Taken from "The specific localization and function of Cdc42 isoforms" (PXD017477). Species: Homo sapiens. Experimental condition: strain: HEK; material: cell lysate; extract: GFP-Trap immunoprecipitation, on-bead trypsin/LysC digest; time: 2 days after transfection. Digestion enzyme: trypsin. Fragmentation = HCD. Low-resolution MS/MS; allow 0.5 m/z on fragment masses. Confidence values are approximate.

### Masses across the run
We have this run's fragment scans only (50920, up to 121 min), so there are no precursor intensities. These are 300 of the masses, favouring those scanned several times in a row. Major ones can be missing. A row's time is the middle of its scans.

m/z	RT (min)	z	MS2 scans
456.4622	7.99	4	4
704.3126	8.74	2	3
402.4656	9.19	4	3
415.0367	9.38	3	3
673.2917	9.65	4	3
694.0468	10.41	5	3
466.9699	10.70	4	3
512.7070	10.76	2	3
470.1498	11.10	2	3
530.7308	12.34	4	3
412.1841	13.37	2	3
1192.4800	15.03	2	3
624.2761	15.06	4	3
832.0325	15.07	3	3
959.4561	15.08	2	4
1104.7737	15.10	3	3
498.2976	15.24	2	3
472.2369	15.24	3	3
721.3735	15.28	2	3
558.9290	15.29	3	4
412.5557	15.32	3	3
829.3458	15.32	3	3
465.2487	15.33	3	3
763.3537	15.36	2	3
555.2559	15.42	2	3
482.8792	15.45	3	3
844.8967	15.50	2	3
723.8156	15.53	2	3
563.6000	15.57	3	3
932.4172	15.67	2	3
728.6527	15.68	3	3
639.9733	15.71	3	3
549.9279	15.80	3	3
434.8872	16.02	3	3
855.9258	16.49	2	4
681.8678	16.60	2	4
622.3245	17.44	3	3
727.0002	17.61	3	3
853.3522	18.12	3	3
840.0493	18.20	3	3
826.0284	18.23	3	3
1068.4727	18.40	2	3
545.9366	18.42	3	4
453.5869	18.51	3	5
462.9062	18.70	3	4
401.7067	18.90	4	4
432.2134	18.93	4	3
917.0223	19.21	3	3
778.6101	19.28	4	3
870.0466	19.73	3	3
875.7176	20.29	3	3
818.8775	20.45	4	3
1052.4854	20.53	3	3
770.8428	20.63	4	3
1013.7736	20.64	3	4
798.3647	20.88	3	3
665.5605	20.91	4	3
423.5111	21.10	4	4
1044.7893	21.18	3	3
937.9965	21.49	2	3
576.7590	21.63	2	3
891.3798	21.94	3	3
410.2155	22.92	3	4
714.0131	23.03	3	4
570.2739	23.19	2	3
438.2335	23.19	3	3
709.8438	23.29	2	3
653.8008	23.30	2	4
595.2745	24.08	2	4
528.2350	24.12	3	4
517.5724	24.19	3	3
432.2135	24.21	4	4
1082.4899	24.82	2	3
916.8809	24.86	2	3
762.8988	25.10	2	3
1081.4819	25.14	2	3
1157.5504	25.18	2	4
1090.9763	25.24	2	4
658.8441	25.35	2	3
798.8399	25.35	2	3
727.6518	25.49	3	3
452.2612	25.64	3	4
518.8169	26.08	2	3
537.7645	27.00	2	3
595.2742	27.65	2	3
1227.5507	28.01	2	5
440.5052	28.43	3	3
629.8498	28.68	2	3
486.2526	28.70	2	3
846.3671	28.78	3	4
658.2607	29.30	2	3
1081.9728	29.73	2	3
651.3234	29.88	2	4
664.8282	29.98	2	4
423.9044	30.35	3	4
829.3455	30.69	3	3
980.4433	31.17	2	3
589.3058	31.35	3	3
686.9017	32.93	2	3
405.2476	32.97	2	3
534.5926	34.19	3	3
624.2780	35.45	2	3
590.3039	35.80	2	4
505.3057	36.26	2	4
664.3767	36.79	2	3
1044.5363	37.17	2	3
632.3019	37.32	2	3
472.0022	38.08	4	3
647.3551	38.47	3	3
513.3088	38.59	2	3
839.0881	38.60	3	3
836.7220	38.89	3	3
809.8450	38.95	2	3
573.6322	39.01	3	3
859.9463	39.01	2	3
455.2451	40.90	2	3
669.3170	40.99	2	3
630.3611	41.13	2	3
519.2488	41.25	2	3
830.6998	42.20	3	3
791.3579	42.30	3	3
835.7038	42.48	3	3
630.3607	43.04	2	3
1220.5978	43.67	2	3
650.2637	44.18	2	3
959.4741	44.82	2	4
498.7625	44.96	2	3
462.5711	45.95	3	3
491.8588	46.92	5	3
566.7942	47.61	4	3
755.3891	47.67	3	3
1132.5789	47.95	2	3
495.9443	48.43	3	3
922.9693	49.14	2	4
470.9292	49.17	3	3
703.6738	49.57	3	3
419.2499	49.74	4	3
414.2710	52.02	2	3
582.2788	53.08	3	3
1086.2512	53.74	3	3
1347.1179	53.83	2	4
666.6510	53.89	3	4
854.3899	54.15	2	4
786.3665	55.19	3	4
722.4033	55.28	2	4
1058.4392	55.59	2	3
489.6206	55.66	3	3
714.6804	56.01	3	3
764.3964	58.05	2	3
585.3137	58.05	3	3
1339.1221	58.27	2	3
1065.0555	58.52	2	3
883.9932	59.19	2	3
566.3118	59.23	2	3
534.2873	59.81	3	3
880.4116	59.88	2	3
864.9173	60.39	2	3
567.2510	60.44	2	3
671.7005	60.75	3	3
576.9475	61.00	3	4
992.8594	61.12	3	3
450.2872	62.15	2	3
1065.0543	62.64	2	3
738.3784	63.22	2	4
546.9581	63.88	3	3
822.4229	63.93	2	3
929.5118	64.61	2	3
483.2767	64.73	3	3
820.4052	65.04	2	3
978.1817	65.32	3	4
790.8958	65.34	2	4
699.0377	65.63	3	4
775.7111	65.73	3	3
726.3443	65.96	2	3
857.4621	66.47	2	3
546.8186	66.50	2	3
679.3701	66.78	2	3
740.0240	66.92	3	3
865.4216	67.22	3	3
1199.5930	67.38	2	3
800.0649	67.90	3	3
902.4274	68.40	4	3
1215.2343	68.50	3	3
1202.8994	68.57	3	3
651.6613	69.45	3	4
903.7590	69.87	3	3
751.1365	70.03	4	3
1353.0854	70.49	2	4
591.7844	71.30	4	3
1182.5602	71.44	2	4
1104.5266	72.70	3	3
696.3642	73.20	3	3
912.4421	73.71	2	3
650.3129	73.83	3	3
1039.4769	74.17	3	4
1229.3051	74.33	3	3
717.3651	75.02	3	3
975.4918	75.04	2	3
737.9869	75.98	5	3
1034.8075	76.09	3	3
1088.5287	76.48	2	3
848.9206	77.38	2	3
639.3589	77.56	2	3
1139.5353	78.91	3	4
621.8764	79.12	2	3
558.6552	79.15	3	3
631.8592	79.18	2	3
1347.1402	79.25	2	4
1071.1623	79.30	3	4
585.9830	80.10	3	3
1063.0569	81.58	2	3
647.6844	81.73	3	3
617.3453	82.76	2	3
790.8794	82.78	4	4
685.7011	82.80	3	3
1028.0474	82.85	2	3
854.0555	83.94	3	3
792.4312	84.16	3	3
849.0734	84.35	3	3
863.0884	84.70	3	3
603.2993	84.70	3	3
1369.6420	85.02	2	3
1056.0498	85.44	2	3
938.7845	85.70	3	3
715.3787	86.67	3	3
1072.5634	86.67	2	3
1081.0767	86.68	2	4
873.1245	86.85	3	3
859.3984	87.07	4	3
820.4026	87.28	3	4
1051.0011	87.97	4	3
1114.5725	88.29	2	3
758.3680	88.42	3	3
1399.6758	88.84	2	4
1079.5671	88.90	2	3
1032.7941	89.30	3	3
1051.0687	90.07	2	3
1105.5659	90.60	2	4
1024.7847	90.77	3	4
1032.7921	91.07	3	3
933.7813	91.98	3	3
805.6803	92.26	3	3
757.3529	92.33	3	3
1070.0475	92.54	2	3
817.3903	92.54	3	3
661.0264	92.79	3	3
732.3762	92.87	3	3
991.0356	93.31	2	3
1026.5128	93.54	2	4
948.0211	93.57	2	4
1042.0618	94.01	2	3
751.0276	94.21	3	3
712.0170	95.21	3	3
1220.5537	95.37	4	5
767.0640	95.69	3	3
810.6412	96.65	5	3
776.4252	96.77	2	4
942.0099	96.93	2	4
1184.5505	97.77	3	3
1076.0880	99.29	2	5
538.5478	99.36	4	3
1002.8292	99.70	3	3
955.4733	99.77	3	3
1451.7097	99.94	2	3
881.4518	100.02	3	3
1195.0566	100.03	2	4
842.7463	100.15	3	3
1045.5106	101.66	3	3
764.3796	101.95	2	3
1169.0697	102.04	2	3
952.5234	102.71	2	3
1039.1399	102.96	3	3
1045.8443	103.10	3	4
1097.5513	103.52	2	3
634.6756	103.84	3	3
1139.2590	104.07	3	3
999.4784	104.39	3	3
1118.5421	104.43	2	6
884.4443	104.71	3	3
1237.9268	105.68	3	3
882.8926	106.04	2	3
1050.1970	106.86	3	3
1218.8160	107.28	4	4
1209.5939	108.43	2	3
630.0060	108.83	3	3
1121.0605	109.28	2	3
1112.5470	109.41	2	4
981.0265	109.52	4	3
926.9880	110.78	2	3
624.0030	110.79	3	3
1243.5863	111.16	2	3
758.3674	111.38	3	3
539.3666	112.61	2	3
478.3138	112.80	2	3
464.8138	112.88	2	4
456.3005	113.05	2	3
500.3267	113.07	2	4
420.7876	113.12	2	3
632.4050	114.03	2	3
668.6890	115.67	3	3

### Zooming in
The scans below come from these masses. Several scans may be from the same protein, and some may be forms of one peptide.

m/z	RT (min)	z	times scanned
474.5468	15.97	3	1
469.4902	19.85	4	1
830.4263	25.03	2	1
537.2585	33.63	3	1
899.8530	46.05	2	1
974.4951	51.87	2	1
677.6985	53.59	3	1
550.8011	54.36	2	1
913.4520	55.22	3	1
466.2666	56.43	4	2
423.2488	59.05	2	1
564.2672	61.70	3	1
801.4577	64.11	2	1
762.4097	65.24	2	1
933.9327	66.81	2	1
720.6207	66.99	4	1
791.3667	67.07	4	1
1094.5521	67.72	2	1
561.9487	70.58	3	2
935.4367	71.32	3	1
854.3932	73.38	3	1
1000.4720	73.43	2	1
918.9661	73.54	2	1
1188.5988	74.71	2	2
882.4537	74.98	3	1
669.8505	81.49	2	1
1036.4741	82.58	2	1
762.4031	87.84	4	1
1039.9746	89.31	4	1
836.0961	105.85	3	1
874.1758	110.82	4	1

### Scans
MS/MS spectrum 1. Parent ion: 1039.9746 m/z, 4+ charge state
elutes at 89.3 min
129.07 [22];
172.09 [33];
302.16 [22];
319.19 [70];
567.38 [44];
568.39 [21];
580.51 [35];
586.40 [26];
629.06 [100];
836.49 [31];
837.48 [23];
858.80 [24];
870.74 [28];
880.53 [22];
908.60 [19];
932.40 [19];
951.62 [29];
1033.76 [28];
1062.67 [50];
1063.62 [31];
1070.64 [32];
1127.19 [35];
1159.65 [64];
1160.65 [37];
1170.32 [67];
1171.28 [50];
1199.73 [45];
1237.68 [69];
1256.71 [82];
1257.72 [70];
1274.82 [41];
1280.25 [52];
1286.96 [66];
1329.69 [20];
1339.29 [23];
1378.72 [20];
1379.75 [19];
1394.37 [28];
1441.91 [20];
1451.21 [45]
Best hit: NGFQDSPCEDEWESRFYFHPISDLPPPEPYVQTTK selected as M+1, 85%
Source protein: WAS/WASL-interacting protein family member 1 (WIPF1, O43516)
Assignments:
y1-H2O: 129.07
b2: 172.09
b3-NH3: 302.16
b3: 319.19
y10^2+: 580.51
y11^2+: 629.06
y7: 836.49
y18^2+: 1033.76
y9: 1062.67
y9 13C: 1063.62
y10: 1159.65
y10 13C: 1160.65
y29^3+: 1170.32
y31^3+: 1237.68
y11: 1256.71
y11 13C: 1257.72
y32^3+: 1280.25
b23^2+: 1394.37
b24-H2O^2+: 1441.91

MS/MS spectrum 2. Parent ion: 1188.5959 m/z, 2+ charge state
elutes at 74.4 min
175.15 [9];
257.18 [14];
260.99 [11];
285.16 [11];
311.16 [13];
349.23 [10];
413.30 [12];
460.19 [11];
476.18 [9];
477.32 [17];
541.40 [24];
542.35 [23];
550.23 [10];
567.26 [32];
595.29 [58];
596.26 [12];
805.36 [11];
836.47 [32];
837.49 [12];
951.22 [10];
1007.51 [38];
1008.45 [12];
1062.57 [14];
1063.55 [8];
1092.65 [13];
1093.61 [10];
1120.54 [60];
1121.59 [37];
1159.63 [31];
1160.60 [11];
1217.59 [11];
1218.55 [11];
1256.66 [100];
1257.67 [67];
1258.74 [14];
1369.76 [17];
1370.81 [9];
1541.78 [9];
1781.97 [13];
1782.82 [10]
Best hit: FYFHPISDLPPPEPYVQTTK, 99%
Source protein: WAS/WASL-interacting protein family member 1 (WIPF1, O43516)
Assignments:
b2: 311.16
y3: 349.23
y4-NH3: 460.19
y4: 477.32
a4: 567.26
b4: 595.29
b4 13C: 596.26
b6: 805.36
y7: 836.47
y7 13C: 837.49
y17-H2O^2+: 951.22
b8: 1007.51
b8 13C: 1008.45
y9: 1062.57
y9 13C: 1063.55
a9: 1092.65
b9: 1120.54
b9 13C: 1121.59
y10: 1159.63
y10 13C: 1160.60
b10: 1217.59
y11: 1256.66
y11 13C: 1257.67
y12: 1369.76
y12 13C: 1370.81
y16: 1781.97
y16 13C: 1782.82

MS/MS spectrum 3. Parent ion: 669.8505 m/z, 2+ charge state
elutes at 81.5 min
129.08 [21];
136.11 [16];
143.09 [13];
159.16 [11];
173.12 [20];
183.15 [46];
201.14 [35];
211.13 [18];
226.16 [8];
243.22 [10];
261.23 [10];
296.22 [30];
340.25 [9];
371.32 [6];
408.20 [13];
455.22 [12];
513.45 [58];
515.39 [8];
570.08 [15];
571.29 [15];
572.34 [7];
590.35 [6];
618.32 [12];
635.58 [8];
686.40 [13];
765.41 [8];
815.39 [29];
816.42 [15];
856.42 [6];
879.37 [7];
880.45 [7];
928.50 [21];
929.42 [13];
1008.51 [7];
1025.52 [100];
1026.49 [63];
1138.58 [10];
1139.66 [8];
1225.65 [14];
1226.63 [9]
Best hit: ISLPIEDYFNK, 99%
Source protein: Origin recognition complex subunit 3 (ORC3, Q9UBD5)
Assignments:
y1-H2O: 129.08
Y immonium: 136.11
a2: 173.12
b2-H2O: 183.15
b2: 201.14
y2-H2O: 243.22
y2: 261.23
b3-H2O: 296.22
y3 or y6^2+: 408.20
y8^2+: 513.45
y9^2+: 570.08
y4: 571.29
y4 13C: 572.34
b6-H2O: 635.58
y5: 686.40
y6: 815.39
y6 13C: 816.42
y7: 928.50
y7 13C: 929.42
y8-NH3: 1008.51
y8: 1025.52
y8 13C: 1026.49
y9: 1138.58
y9 13C: 1139.66
y10: 1225.65
y10 13C: 1226.63

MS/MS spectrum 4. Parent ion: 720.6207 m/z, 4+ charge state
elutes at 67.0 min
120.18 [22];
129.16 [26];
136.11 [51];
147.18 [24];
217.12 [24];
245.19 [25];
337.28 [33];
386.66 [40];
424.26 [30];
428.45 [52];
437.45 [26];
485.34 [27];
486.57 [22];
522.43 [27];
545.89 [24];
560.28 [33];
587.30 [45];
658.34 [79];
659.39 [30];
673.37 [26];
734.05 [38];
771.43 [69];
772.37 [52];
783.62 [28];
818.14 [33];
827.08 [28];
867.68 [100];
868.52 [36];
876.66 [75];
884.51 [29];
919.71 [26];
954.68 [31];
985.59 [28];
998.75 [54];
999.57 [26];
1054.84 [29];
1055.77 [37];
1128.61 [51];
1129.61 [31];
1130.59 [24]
Best hit: NNHGHIVTVASAAGHVSVPFLLAYCSSK, 90%
Source protein: Estradiol 17-beta-dehydrogenase 11 (HSD17B11, Q8NBQ5)
Assignments:
F immonium: 120.18
y1-H2O: 129.16
Y immonium: 136.11
y1: 147.18
y2-NH3: 217.12
b6^2+: 337.28
b7^2+ or y7^2+: 386.66
y4: 424.26
b8^2+: 437.45
b10^2+: 522.43
b5: 560.28
y5: 587.30
y6: 658.34
y6 13C: 659.39
b6: 673.37
b15^2+: 734.05
y7: 771.43
b16^2+: 783.62
b17-H2O^2+: 818.14
b17^2+: 827.08
b18-H2O^2+: 867.68
b18^2+: 876.66
y8: 884.51
y19^2+: 954.68
b20^2+: 998.75
y21^2+: 1054.84
y10: 1128.61
y10 13C: 1129.61

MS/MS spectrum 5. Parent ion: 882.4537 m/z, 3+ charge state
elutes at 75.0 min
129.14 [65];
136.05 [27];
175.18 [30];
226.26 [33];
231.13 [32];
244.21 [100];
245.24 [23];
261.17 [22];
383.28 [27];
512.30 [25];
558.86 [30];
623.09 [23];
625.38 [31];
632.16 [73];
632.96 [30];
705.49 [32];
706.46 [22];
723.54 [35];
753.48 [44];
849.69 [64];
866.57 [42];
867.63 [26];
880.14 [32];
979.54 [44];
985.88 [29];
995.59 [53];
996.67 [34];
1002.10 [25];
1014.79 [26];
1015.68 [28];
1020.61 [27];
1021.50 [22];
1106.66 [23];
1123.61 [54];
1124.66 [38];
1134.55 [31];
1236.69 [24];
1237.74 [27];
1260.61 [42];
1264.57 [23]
Best hit: KHLNYTEFTQFLQELQLEHAR, 99%
Source protein: Electrogenic aspartate/glutamate antiporter SLC25A12, mitochondrial (SLC25A12, O75746)
Assignments:
Y immonium: 136.05
y1: 175.18
y3: 383.28
y4: 512.30
b10-H2O^2+: 623.09
y5: 625.38
b10^2+: 632.16
b11^2+: 705.49
y6: 753.48
y7: 866.57
y7 13C: 867.63
y8: 995.59
y8 13C: 996.67
b16-H2O^2+: 1002.10
y9-NH3 or a9: 1106.66
y9: 1123.61
y9 13C: 1124.66
b9 or y18^2+: 1134.55
y10: 1236.69

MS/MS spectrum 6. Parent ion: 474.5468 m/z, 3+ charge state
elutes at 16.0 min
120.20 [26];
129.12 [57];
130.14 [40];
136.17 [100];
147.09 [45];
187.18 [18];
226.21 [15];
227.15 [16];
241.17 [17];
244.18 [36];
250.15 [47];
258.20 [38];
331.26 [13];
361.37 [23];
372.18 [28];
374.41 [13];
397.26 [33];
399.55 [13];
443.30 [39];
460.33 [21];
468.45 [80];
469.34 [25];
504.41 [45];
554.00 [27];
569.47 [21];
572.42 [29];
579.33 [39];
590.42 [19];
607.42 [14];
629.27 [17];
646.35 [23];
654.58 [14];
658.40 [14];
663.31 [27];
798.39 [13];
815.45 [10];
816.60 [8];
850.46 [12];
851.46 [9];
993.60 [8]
Best hit: NYRDNYQAFCK, 90%
Source protein: Desmoplakin (DSP, P15924)
Assignments:
F immonium: 120.20
y1-H2O: 129.12
Y immonium: 136.17
y1: 147.09
y2: 250.15
y3: 397.26
b8-H2O^2+: 504.41
b10-H2O^2+: 629.27
y10^2+: 654.58
b5: 663.31

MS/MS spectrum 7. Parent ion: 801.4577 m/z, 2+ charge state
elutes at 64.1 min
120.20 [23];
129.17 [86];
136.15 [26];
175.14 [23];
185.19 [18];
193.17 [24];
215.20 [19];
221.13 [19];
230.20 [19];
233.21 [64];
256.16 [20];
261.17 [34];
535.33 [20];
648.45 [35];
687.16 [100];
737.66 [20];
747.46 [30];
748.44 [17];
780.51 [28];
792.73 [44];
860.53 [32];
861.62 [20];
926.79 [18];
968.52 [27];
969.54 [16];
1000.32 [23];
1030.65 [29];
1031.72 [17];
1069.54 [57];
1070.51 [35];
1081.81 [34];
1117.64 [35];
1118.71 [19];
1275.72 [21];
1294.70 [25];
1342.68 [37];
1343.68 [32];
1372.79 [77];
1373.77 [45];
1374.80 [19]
Best hit: KTPSASGLLVLASAMR, 99%
Source protein: Dynein axonemal assembly factor 5 (DNAAF5, Q86Y56)
Assignments:
y1: 175.14
b2: 230.20
y5: 535.33
y6: 648.45
y14^2+: 687.16
y15^2+: 737.66
y7: 747.46
y7 13C: 748.44
p-H2O^2+: 792.73
y8: 860.53
y8 13C: 861.62
y10: 1030.65
y10 13C: 1031.72
y11: 1117.64
y11 13C: 1118.71
y13: 1275.72
y14: 1372.79
y14 13C: 1373.77

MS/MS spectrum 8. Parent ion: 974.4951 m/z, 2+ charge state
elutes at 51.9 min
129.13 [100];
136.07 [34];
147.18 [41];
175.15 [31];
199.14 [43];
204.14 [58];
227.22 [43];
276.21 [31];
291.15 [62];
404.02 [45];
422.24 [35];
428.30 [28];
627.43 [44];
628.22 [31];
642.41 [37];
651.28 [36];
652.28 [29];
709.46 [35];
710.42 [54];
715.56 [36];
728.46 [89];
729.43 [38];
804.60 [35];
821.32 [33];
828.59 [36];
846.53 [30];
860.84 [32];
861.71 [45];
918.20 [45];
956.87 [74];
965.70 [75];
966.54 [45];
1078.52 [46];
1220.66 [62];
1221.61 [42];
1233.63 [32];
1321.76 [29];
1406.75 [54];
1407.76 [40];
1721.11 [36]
Best hit: RDLELTPNSGTLCGSLSGK, 90%
Source protein: MAGUK p55 subfamily member 2 (MPP2, Q14168)
Assignments:
a1: 129.13
y1: 147.18
y2: 204.14
y3: 291.15
b5: 627.43
y7: 651.28
b6-H2O: 710.42
b6: 728.46
b6 13C: 729.43
p-H2O^2+: 965.70
y13: 1220.66
y13 13C: 1221.61
y14: 1321.76

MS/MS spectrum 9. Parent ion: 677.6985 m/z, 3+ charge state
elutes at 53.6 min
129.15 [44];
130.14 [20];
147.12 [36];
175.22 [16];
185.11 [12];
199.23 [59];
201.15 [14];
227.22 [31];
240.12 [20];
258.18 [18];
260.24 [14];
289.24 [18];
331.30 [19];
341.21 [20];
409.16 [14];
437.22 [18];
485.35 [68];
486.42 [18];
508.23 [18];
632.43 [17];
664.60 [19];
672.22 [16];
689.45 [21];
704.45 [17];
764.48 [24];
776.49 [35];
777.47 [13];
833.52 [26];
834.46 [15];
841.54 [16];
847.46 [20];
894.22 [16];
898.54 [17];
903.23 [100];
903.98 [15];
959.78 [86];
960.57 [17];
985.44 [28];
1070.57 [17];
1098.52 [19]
Best hit: ILETRLDNDKEMLEALK, 99%
Source protein: Conserved oligomeric Golgi complex subunit 6 (COG6, Q9Y2V7)
Assignments:
y1-H2O: 129.15
y1: 147.12
a2: 199.23
b2: 227.22
y2: 260.24
y3: 331.30
b11^2+: 664.60
y6: 704.45
y7: 833.52
y7 13C: 834.46
b7: 841.54
y15-H2O^2+: 894.22
y15^2+: 903.23
y16^2+: 959.78
b9: 1070.57

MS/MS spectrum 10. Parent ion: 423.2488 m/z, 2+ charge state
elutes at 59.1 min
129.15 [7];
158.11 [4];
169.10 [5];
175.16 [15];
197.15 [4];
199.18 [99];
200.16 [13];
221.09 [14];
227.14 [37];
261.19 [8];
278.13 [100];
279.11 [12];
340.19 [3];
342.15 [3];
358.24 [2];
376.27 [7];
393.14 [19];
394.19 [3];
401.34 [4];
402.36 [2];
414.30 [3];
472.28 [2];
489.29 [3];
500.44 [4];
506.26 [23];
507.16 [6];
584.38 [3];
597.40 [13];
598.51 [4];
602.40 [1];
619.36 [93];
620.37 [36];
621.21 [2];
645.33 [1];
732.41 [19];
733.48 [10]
Best hit: LLLLDCR, 90%
Source protein: Dual specificity protein phosphatase 9 (DUSP9, Q99956) (or a close relative)
Assignments:
y1-NH3: 158.11
y1: 175.16
a2: 199.18
b2: 227.14
y2-NH3: 261.19
y2: 278.13
b3: 340.19
y3-NH3: 376.27
y3: 393.14
y3 13C: 394.19
p-H2O^2+: 414.30
y4-NH3: 489.29
y4: 506.26
y4 13C: 507.16
y5: 619.36
y5 13C: 620.37
y6: 732.41
y6 13C: 733.48

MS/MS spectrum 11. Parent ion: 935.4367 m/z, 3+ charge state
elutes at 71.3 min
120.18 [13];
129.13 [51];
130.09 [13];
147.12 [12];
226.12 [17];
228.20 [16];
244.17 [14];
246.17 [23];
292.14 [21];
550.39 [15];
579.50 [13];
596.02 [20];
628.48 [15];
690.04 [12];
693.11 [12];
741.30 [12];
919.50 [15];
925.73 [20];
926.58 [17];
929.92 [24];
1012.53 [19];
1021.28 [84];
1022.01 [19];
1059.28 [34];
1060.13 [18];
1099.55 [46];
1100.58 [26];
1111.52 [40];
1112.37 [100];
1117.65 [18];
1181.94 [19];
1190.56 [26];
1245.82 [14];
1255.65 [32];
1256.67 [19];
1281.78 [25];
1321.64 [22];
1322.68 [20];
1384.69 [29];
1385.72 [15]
Best hit: DKAQETMDSLAMVEGVSSCQDLYRK, 90%
Source protein: Dynein axonemal assembly factor 5 (DNAAF5, Q86Y56)
Assignments:
y1-H2O: 129.13
y1: 147.12
b2-H2O: 226.12
b2: 244.17
y9^2+: 550.39
y4: 579.50
b11^2+: 596.02
y11^2+: 628.48
y12^2+: 693.11
b8: 919.50
y8: 1012.53
y9: 1099.55
y9 13C: 1100.58
y21^2+: 1181.94
b11: 1190.56
y22^2+: 1245.82
y11: 1255.65
y11 13C: 1256.67
b12: 1321.64
b12 13C: 1322.68
y12: 1384.69
y12 13C: 1385.72

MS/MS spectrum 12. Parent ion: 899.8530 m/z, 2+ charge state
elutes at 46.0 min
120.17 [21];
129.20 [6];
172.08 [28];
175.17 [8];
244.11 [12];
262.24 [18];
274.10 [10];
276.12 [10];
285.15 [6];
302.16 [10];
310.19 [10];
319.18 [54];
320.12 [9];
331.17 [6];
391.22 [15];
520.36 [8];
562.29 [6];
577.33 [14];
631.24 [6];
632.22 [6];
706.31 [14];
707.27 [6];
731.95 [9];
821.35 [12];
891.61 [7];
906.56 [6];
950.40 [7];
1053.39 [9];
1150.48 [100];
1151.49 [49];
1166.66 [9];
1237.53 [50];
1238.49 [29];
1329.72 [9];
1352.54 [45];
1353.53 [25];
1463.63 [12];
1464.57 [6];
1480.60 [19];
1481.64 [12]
Best hit: NGFQDSPCEDEWESR, 90%
Source protein: WAS/WASL-interacting protein family member 1 (WIPF1, O43516)
Assignments:
F immonium: 120.17
b2: 172.08
y1: 175.17
y2-H2O: 244.11
y2: 262.24
b3-NH3: 302.16
b3: 319.18
y3: 391.22
b5: 562.29
y4: 577.33
b6-H2O: 631.24
y5: 706.31
y5 13C: 707.27
y12-H2O^2+: 731.95
y6: 821.35
p-NH3^2+: 891.61
y8: 1053.39
y9: 1150.48
y9 13C: 1151.49
y10: 1237.53
y10 13C: 1238.49
y11: 1352.54
y11 13C: 1353.53
y12-NH3: 1463.63
y12-NH3 13C: 1464.57
y12: 1480.60
y12 13C: 1481.64

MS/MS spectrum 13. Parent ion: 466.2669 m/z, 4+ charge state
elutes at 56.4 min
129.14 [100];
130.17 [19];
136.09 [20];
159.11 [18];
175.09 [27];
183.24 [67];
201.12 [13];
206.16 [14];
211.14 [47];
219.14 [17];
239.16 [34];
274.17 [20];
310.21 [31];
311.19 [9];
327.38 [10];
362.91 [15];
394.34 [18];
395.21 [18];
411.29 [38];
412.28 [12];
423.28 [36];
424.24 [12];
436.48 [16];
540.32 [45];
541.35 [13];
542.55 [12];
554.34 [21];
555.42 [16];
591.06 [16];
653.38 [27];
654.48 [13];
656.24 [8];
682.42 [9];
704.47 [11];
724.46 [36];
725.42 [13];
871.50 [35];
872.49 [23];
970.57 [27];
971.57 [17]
Best hit: HTALMKPIVFALEHVR, 99%
Source protein: Serine/threonine-protein kinase SMG1 (SMG1, Q96Q15)
Assignments:
y1: 175.09
y3^2+: 206.16
a2: 211.14
b2: 239.16
y2: 274.17
b3: 310.21
y5^2+: 327.38
y6^2+: 362.91
y10^3+ or y3-NH3: 394.34
y3: 411.29
y3 13C: 412.28
b4: 423.28
b4 13C: 424.24
y7^2+: 436.48
y4: 540.32
y4 13C: 541.35
b5: 554.34
y10^2+: 591.06
y5: 653.38
y5 13C: 654.48
b6: 682.42
y6: 724.46
y6 13C: 725.42
y7: 871.50
y7 13C: 872.49
y8: 970.57
y8 13C: 971.57

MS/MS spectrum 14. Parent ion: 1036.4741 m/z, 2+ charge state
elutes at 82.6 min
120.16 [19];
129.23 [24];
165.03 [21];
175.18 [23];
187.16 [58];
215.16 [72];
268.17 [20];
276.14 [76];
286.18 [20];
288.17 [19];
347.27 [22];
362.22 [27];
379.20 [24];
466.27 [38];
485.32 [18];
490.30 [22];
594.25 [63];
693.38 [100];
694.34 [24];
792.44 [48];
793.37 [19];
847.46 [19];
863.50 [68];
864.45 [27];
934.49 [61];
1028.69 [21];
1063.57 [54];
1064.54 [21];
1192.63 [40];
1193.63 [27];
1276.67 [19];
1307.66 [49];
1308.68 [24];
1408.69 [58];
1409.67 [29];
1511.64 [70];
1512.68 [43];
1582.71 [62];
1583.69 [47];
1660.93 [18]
Best hit: TLFQACTDEEAAVVQSCTR, 90%
Source protein: Dynein axonemal assembly factor 5 (DNAAF5, Q86Y56)
Assignments:
F immonium: 120.16
y1: 175.18
a2: 187.16
b2: 215.16
y2: 276.14
b3: 362.22
y3: 379.20
y4: 466.27
b4: 490.30
y5: 594.25
y6: 693.38
y6 13C: 694.34
y7: 792.44
y7 13C: 793.37
y8: 863.50
y8 13C: 864.45
y9: 934.49
y10: 1063.57
y10 13C: 1064.54
y11: 1192.63
y11 13C: 1193.63
y12: 1307.66
y12 13C: 1308.68
y13: 1408.69
y13 13C: 1409.67
y14: 1511.64
y14 13C: 1512.68
y15: 1582.71
y15 13C: 1583.69

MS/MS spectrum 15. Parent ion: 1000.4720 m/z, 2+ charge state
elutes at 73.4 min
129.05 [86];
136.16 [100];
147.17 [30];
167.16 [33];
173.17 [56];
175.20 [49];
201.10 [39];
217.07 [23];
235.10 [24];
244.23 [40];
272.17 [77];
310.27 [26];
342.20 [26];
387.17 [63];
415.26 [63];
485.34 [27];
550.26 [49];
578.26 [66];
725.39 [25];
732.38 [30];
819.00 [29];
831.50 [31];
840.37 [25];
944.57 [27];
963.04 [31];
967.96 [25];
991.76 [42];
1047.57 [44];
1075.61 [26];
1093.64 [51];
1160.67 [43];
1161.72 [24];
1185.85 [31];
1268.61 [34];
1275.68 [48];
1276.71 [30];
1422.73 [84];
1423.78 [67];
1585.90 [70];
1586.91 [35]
Best hit: GYGHYFDLCLVNSNLER, 90%
Source protein: MAGUK p55 subfamily member 2 (MPP2, Q14168)
Assignments:
Y immonium: 136.16
y1: 175.20
b4: 415.26
a5: 550.26
b5: 578.26
b6: 725.39
y6: 732.38
y7: 831.50
b7: 840.37
y8: 944.57
p-H2O^2+: 991.76
y9: 1047.57
y10: 1160.67
y10 13C: 1161.72
b11: 1268.61
y11: 1275.68
y11 13C: 1276.71
y12: 1422.73
y12 13C: 1423.78
y13: 1585.90
y13 13C: 1586.91

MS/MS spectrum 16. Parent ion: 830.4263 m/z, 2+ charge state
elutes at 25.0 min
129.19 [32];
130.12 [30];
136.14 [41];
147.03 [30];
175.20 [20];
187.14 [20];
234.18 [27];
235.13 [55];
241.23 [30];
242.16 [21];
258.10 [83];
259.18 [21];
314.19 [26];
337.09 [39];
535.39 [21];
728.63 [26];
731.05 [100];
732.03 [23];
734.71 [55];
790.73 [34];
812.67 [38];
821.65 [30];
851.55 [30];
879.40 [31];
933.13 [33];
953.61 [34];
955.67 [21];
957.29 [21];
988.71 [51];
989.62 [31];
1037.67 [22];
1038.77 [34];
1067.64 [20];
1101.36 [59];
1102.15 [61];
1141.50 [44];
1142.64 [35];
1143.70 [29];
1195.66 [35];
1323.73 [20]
Best hit: AQHQQNFTGLSTLSK, 99%
Source protein: Serine/threonine-protein kinase SMG1 (SMG1, Q96Q15)
Assignments:
y1-H2O: 129.19
y1: 147.03
y2: 234.18
b3: 337.09
y5: 535.39
y13^2+: 731.05
p-H2O^2+: 821.65
y9: 953.61
b8: 955.67
y10: 1067.64
y11: 1195.66
y12: 1323.73

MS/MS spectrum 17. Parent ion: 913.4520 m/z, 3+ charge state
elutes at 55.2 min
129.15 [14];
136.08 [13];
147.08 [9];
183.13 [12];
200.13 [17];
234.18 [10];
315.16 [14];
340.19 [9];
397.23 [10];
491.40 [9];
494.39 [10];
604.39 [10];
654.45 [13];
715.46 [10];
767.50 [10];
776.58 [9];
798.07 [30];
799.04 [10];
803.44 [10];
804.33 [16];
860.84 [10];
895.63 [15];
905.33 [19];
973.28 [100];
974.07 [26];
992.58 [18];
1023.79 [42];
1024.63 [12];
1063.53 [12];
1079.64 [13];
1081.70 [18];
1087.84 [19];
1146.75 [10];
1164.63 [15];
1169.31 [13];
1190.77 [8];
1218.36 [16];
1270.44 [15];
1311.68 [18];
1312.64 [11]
Best hit: AQDSYQTPQNPGIVPRPSELYYSK, 90%
Source protein: Serine/threonine-protein kinase SMG1 (SMG1, Q96Q15)
Assignments:
y1-H2O: 129.15
Y immonium: 136.08
y1: 147.08
b2-NH3: 183.13
b2: 200.13
y2: 234.18
b3: 315.16
y3: 397.23
y14^2+: 803.44
y15^2+: 860.84
y17^2+: 973.28
y18^2+: 1023.79
y19^2+: 1087.84
y20^2+: 1169.31
y22^2+: 1270.44

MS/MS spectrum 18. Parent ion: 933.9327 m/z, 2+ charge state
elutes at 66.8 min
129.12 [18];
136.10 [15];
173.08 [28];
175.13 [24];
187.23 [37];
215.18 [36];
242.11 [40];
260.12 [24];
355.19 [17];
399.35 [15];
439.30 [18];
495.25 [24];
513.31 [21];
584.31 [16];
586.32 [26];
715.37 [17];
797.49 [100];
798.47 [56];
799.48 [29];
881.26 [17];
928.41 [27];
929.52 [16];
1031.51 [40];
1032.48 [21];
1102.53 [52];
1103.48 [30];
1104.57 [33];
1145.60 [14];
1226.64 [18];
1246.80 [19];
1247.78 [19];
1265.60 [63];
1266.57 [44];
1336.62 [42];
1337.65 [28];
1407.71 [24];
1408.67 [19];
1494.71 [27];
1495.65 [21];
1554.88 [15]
Best hit: TASLSAAYACGGVEFYEK, 90%
Source protein: Transmembrane protein 177 (TMEM177, Q53S58)
Assignments:
y1-H2O: 129.12
Y immonium: 136.10
b2: 173.08
b3-H2O: 242.11
b3: 260.12
b4-H2O: 355.19
y3: 439.30
b6-H2O: 513.31
b7-H2O: 584.31
y4: 586.32
y5: 715.37
y8: 928.41
y8 13C: 929.52
y9: 1031.51
y9 13C: 1032.48
y10: 1102.53
y10 13C: 1103.48
y11: 1265.60
y11 13C: 1266.57
y12: 1336.62
y12 13C: 1337.65
y13: 1407.71
y13 13C: 1408.67
y14: 1494.71
y14 13C: 1495.65

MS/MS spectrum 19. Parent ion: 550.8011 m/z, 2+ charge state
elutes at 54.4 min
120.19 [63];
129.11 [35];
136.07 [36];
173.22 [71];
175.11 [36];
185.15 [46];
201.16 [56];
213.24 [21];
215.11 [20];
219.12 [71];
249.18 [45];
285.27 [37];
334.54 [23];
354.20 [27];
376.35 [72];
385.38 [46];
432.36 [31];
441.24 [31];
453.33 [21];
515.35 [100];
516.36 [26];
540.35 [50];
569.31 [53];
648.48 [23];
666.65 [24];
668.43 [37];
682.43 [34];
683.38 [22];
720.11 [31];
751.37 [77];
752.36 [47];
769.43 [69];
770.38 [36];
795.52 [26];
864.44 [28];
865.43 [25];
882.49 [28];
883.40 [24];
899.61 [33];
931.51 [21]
Best hit: SPQQVQTLLS, 99%
Source protein: Conserved oligomeric Golgi complex subunit 6 (COG6, Q9Y2V7)
Assignments:
b2: 185.15
y2: 219.12
a3: 285.27
b4: 441.24
b5: 540.35
b6: 668.43
b7: 769.43
b7 13C: 770.38
b8-H2O: 864.44
b8: 882.49

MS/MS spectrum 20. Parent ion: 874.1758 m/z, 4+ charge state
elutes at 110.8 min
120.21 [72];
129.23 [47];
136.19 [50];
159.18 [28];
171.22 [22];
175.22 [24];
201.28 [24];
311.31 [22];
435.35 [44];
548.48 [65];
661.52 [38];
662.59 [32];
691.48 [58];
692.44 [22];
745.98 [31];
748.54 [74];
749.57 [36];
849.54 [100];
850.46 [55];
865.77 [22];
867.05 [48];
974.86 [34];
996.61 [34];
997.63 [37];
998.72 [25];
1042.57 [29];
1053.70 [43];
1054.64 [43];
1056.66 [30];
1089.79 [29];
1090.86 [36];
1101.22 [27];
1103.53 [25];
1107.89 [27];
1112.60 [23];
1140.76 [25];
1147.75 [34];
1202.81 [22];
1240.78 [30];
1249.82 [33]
Best hit: KLADQC[+31.9898]TGLQGFLVFHSFGGGTGSGFTSLLMER, 35%
Source protein: Tubulin alpha-1B chain (TUBA1B, P68363) (or a close relative), if the peptide is right
Assignments:
F immonium: 120.21
y1: 175.22
y3: 435.35
y4: 548.48
y5: 661.52
b6: 691.48
b6 13C: 692.44
y6: 748.54
y6 13C: 749.57
y7 or b8: 849.54
y8: 996.61
y9: 1053.70
b21-H2O^2+: 1089.79
y10: 1140.76
b11: 1147.75
y23^2+: 1202.81
b25-H2O^2+: 1240.78
b25^2+: 1249.82

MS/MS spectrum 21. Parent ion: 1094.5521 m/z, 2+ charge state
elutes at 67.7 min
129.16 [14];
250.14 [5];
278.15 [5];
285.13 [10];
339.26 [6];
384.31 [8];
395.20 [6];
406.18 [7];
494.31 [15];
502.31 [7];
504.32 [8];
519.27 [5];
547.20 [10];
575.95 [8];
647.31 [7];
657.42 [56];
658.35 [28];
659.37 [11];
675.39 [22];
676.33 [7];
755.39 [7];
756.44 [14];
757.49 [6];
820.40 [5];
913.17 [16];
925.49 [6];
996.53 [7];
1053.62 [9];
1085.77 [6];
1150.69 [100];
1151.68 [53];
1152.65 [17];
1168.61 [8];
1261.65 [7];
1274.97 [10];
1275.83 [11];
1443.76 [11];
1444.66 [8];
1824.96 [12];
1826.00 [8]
Best hit: IKDFLQGSSCIAGIYNETTK, 90%
Source protein: Desmoplakin (DSP, P15924)
Assignments:
y1-H2O: 129.16
b3-H2O: 339.26
b4: 504.32
y6: 755.39
y8: 925.49
y9: 996.53
p-H2O^2+: 1085.77
y14: 1443.76
y14 13C: 1444.66

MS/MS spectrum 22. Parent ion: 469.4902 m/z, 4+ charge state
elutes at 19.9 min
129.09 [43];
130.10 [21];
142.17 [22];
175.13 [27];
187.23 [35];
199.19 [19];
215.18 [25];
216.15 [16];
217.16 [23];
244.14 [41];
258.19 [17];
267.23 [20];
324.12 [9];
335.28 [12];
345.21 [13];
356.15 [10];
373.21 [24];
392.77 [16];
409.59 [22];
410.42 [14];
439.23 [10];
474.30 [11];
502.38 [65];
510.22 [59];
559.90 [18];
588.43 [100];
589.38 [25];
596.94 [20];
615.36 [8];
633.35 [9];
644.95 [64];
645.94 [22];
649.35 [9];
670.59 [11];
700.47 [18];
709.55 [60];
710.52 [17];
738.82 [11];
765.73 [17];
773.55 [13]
Best hit: LTDQEIGDGKGLDMARR, 99%
Source protein: Brefeldin A-inhibited guanine nucleotide-exchange protein 2 (ARFGEF2, Q9Y6D5)
Assignments:
y1: 175.13
a2: 187.23
b2: 215.18
y4^2+: 267.23
y11^3+: 392.77
y9^2+: 502.38
y10^2+: 559.90
y11^2+: 588.43
y12^2+: 644.95
b6: 700.47
y13^2+: 709.55

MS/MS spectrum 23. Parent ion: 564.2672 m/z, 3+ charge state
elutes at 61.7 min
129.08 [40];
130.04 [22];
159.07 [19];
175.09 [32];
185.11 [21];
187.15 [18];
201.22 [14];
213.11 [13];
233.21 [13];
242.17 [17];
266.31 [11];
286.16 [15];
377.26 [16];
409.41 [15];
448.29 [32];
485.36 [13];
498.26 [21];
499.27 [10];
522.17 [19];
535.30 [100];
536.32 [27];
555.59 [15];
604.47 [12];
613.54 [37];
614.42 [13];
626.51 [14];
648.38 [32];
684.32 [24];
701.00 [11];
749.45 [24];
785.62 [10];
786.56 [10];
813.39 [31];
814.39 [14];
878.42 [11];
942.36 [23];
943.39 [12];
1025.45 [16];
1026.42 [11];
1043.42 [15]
Best hit: ERPDWEETLSAMAR, 99%
Source protein: Rho GTPase-activating protein 32 (ARHGAP32, A7KAX9)
Assignments:
W immonium: 159.07
y1: 175.09
b2: 286.16
y3: 377.26
y4: 448.29
b4: 498.26
b8^2+: 522.17
y5: 535.30
y5 13C: 536.32
b10-H2O^2+: 613.54
y6: 648.38
b5: 684.32
y7: 749.45
b6: 813.39
b6 13C: 814.39
y8: 878.42
b7: 942.36
b7 13C: 943.39
b8-H2O: 1025.45
b8-H2O 13C: 1026.42
b8: 1043.42

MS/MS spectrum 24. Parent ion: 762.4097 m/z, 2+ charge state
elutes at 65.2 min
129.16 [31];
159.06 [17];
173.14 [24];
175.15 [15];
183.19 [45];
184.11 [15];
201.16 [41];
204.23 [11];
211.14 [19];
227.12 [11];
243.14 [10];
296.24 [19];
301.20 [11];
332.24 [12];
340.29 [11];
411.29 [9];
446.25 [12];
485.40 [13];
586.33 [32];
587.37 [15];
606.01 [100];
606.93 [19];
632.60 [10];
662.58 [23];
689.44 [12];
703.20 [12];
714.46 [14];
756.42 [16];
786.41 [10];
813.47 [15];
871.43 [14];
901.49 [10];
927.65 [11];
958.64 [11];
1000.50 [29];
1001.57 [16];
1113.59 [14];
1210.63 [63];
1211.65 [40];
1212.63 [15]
Relative to scan 3, the neutral mass is about 185.12 Da heavier. Recurring here: scan 3's b2. Shifted by that mass: that scan's y2 to 446.25 (y4 here), y4 to 756.42 (y6 here), y5 to 871.43 (y7 here), y6 to 1000.50 (y8 here), y7 to 1113.59 (y9 here).
Best hit: ISLPIEDYFNKGK, 99%
Source protein: Origin recognition complex subunit 3 (ORC3, Q9UBD5)
Assignments:
y1-H2O: 129.16
a2: 173.14
b2-H2O: 183.19
b2: 201.16
y2: 204.23
b3-H2O: 296.24
y3: 332.24
b4: 411.29
y4: 446.25
y10^2+: 606.01
y11^2+: 662.58
b12^2+: 689.44
y6: 756.42
y7: 871.43
y8: 1000.50
y8 13C: 1001.57
y9: 1113.59
y10: 1210.63
y10 13C: 1211.65

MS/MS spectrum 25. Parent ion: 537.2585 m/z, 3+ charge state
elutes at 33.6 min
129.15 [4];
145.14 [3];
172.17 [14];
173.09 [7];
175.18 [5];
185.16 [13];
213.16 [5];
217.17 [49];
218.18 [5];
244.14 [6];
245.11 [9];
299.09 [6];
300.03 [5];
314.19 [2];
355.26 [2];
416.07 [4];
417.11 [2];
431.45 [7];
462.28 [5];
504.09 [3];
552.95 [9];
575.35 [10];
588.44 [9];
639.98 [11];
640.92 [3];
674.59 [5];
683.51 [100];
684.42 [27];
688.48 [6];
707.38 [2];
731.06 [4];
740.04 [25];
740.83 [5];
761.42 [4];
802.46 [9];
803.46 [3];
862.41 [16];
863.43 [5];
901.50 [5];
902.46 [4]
Best hit: MLSCAGADRLQTGMR, 90%
Source protein: Large ribosomal subunit protein uL16 (RPL10, P27635) (or a close relative)
Assignments:
y1: 175.18
a2: 217.17
b2: 245.11
b3-H2O: 314.19
y7^2+: 431.45
y10^2+: 552.95
y5-NH3: 575.35
y11^2+: 588.44
y12^2+: 639.98
y13^2+: 683.51
y14^2+: 740.04

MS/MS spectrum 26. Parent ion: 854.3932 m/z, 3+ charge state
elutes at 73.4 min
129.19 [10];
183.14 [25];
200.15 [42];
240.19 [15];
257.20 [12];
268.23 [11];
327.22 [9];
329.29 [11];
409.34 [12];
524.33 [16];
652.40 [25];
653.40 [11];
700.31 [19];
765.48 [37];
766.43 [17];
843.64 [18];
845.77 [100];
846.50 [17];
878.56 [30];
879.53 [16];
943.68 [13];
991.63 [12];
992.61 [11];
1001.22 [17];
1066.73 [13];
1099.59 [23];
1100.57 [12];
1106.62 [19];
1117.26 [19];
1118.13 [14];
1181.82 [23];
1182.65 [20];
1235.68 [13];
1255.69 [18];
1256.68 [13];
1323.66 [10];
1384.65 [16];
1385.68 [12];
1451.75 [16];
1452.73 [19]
Compared with scan 11, the neutral mass is about 243.13 Da lighter. Shared peaks include scan 11's y9, y11, y12 and y21^2+.
Best hit: AQETMDSLAMVEGVSSCQDLYRK, 90%
Source protein: Dynein axonemal assembly factor 5 (DNAAF5, Q86Y56)
Assignments:
y1-H2O: 129.19
b2-NH3: 183.14
b2: 200.15
b3: 329.29
y15^2+: 843.64
y17^2+: 943.68
y18^2+: 1001.22
y19^2+: 1066.73
y9: 1099.59
y9 13C: 1100.57
y20^2+: 1117.26
y21^2+: 1181.82
y11: 1255.69
y11 13C: 1256.68
y12: 1384.65
y12 13C: 1385.68

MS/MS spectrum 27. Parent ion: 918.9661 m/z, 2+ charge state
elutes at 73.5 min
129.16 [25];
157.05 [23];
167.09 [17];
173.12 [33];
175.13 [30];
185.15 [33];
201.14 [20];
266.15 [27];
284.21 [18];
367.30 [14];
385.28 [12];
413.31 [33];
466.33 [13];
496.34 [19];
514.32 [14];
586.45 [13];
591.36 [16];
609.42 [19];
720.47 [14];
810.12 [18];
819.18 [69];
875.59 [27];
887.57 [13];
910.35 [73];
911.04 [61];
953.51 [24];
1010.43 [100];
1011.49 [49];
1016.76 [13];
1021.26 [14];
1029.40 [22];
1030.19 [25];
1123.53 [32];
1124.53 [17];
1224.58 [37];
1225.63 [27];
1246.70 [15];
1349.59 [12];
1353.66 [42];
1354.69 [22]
Best hit: RFSAEELESWNLLSR, 90%
Source protein: Glycerol-3-phosphate acyltransferase 4 (GPAT4, Q86UL3)
Assignments:
a1: 129.16
y1-H2O: 157.05
y1: 175.13
b5: 591.36
b6: 720.47
y7: 875.59
p-H2O^2+: 910.35
y10: 1246.70
b11: 1349.59

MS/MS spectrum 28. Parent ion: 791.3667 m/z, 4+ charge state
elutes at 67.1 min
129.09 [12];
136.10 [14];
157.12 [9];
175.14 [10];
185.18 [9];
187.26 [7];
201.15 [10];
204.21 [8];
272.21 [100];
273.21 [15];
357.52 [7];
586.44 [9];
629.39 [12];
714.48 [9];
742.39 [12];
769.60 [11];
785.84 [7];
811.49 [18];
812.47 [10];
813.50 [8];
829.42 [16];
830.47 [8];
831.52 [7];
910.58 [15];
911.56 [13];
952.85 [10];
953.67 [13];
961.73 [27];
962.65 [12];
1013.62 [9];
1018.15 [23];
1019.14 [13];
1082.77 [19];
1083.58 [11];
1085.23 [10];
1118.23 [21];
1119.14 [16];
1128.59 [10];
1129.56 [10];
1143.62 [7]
Best hit: AYHEQLSVAEITNACFEPANQM[+15.9949]VKCD[-18.0106]PR, 20% / AYHEQLSVAEITNACFE[-18.0106]PANQM[+15.9949]VKCDPR, 10% / AYHEQLSVAEIT[-18.0106]NACFEPANQM[+15.9949]VKCDPR, 5%
Source protein: Tubulin alpha-1B chain (TUBA1B, P68363) (or a close relative), if the peptide is right
Assignments under the best match:
Y immonium: 136.10
y1-H2O: 157.12
y1: 175.14
y3^2+: 185.18
y2: 272.21
b5: 629.39
b6: 742.39
b7-H2O: 811.49
b7-H2O 13C: 812.47
b7: 829.42
b7 13C: 830.47
y17^2+: 961.73
y18^2+: 1018.15
y19^2+: 1082.77
y20^2+: 1118.23
b10: 1128.59

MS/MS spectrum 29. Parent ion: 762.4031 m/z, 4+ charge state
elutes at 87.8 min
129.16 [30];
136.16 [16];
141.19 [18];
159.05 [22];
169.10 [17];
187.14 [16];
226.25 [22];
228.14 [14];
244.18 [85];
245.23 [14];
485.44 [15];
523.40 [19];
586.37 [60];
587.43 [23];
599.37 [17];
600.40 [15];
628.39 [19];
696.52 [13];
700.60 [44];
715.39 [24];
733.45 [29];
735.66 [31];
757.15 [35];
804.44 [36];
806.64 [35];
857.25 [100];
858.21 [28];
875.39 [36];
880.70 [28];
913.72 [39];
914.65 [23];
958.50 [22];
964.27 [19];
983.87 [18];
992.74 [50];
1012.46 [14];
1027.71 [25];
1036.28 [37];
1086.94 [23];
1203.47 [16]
Best hit: APSAGSDFAATSGTLTVTNLLEKVDDKIPK, 98%
Source protein: ATPase family gene 2 protein homolog A (AFG2A, Q8NB90)
Assignments:
y1-H2O: 129.16
a2: 141.19
b2: 169.10
y2-H2O: 226.25
a3: 228.14
y2: 244.18
y4: 485.44
b7: 586.37
b7 13C: 587.43
y5: 600.40
y6 or b8-H2O: 715.39
b8: 733.45
y13^2+: 757.15
b9: 804.44
y14^2+: 806.64
y15^2+: 857.25
b10: 875.39
y16^2+: 913.72
b11-H2O: 958.50
y17^2+: 964.27
y18^2+: 992.74
y19^2+: 1036.28
y20^2+: 1086.94
b14-H2O: 1203.47

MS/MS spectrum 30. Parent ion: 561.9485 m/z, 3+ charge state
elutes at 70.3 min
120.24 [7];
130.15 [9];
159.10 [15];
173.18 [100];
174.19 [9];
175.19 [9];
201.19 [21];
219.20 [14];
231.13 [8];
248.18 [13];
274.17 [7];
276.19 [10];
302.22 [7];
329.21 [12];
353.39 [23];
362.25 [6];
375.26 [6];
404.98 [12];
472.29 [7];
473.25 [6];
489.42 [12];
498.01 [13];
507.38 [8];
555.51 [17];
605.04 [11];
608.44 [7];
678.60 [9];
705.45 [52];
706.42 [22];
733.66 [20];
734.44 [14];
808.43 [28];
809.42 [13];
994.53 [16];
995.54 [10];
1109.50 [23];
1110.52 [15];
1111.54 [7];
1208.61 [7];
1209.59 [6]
Best hit: SIQFVDWCPTGFKVG, 90%
Source protein: Tubulin alpha-1B chain (TUBA1B, P68363) (or a close relative)
Assignments:
F immonium: 120.24
W immonium: 159.10
a2: 173.18
y2: 175.19
b2: 201.19
b3: 329.21
y7^2+: 353.39
y8^2+: 404.98
y9^2+: 498.01
y5: 507.38
y10^2+: 555.51
y11^2+: 605.04
y6: 608.44
y12^2+: 678.60
y7: 705.45
y7 13C: 706.42
y8: 808.43
y8 13C: 809.42
y9: 994.53
y9 13C: 995.54
y10: 1109.50
y10 13C: 1110.52
y11: 1208.61
y11 13C: 1209.59

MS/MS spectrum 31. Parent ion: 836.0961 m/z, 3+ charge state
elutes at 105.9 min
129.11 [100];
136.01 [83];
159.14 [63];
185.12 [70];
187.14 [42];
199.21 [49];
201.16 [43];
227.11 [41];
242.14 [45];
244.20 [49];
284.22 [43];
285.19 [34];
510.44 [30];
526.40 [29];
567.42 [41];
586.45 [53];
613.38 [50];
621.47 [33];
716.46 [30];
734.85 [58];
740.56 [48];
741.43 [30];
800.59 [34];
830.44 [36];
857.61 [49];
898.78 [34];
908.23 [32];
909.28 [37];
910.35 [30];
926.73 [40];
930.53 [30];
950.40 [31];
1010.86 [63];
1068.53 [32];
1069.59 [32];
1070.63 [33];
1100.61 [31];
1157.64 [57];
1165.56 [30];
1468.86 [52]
Best hit: unassigned

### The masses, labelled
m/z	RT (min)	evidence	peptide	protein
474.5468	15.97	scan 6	NYRDNYQAFCK	DSP
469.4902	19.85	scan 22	LTDQEIGDGKGLDMARR	ARFGEF2
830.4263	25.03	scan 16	AQHQQNFTGLSTLSK	SMG1
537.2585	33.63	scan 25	MLSCAGADRLQTGMR	RPL10 (or a close relative)
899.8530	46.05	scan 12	NGFQDSPCEDEWESR	WIPF1
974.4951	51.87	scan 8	RDLELTPNSGTLCGSLSGK	MPP2
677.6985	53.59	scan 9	ILETRLDNDKEMLEALK	COG6
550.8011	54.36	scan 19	SPQQVQTLLS	COG6
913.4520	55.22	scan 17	AQDSYQTPQNPGIVPRPSELYYSK	SMG1
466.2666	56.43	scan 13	HTALMKPIVFALEHVR	SMG1
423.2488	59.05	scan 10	LLLLDCR	DUSP9 (or a close relative)
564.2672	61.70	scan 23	ERPDWEETLSAMAR	ARHGAP32
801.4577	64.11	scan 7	KTPSASGLLVLASAMR	DNAAF5
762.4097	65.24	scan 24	ISLPIEDYFNKGK	ORC3
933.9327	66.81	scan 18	TASLSAAYACGGVEFYEK	TMEM177
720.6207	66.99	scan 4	NNHGHIVTVASAAGHVSVPFLLAYCSSK	HSD17B11
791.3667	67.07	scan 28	AYHEQLSVAEITNACFEPANQM[+15.9949]VKCD[-18.0106]PR (only a guess)	TUBA1B (or a close relative), if the peptide is right
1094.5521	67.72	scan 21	IKDFLQGSSCIAGIYNETTK	DSP
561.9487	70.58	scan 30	SIQFVDWCPTGFKVG	TUBA1B (or a close relative)
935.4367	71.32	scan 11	DKAQETMDSLAMVEGVSSCQDLYRK	DNAAF5
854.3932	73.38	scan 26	AQETMDSLAMVEGVSSCQDLYRK	DNAAF5
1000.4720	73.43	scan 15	GYGHYFDLCLVNSNLER	MPP2
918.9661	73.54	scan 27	RFSAEELESWNLLSR	GPAT4
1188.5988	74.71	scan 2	FYFHPISDLPPPEPYVQTTK	WIPF1
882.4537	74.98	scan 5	KHLNYTEFTQFLQELQLEHAR	SLC25A12
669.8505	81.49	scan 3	ISLPIEDYFNK	ORC3
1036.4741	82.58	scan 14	TLFQACTDEEAAVVQSCTR	DNAAF5
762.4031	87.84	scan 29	APSAGSDFAATSGTLTVTNLLEKVDDKIPK	AFG2A
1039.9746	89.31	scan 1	NGFQDSPCEDEWESRFYFHPISDLPPPEPYVQTTK selected as M+1	WIPF1
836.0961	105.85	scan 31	unknown	-
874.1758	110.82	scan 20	KLADQC[+31.9898]TGLQGFLVFHSFGGGTGSGFTSLLMER (only a guess)	TUBA1B (or a close relative), if the peptide is right

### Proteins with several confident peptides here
- Scans 1, 2 and 12: 3 peptides of WAS/WASL-interacting protein family member 1 (WIPF1, O43516). These scans cover residues 439-473 of its 503 residues.
- Scans 3 and 24: 2 peptides of Origin recognition complex subunit 3 (ORC3, Q9UBD5). These scans cover residues 22-34 of its 711 residues.
- Scans 6 and 21: 2 peptides of Desmoplakin (DSP, P15924). These scans cover residues 890-900 and 2250-2269 of its 2871 residues.
- Scans 7, 11, 14 and 26: 4 peptides of Dynein axonemal assembly factor 5 (DNAAF5, Q86Y56). These scans cover residues 404-422, 446-461 and 537-561 of its 855 residues.
- Scans 8 and 15: 2 peptides of MAGUK p55 subfamily member 2 (MPP2, Q14168). These scans cover residues 322-340 and 535-551 of its 576 residues.
- Scans 9 and 19: 2 peptides of Conserved oligomeric Golgi complex subunit 6 (COG6, Q9Y2V7). These scans cover residues 42-58 and 648-657 of its 657 residues.
- Scans 13, 16 and 17: 3 peptides of Serine/threonine-protein kinase SMG1 (SMG1, Q96Q15). These scans cover residues 1549-1563, 2010-2025 and 2233-2256 of its 3661 residues.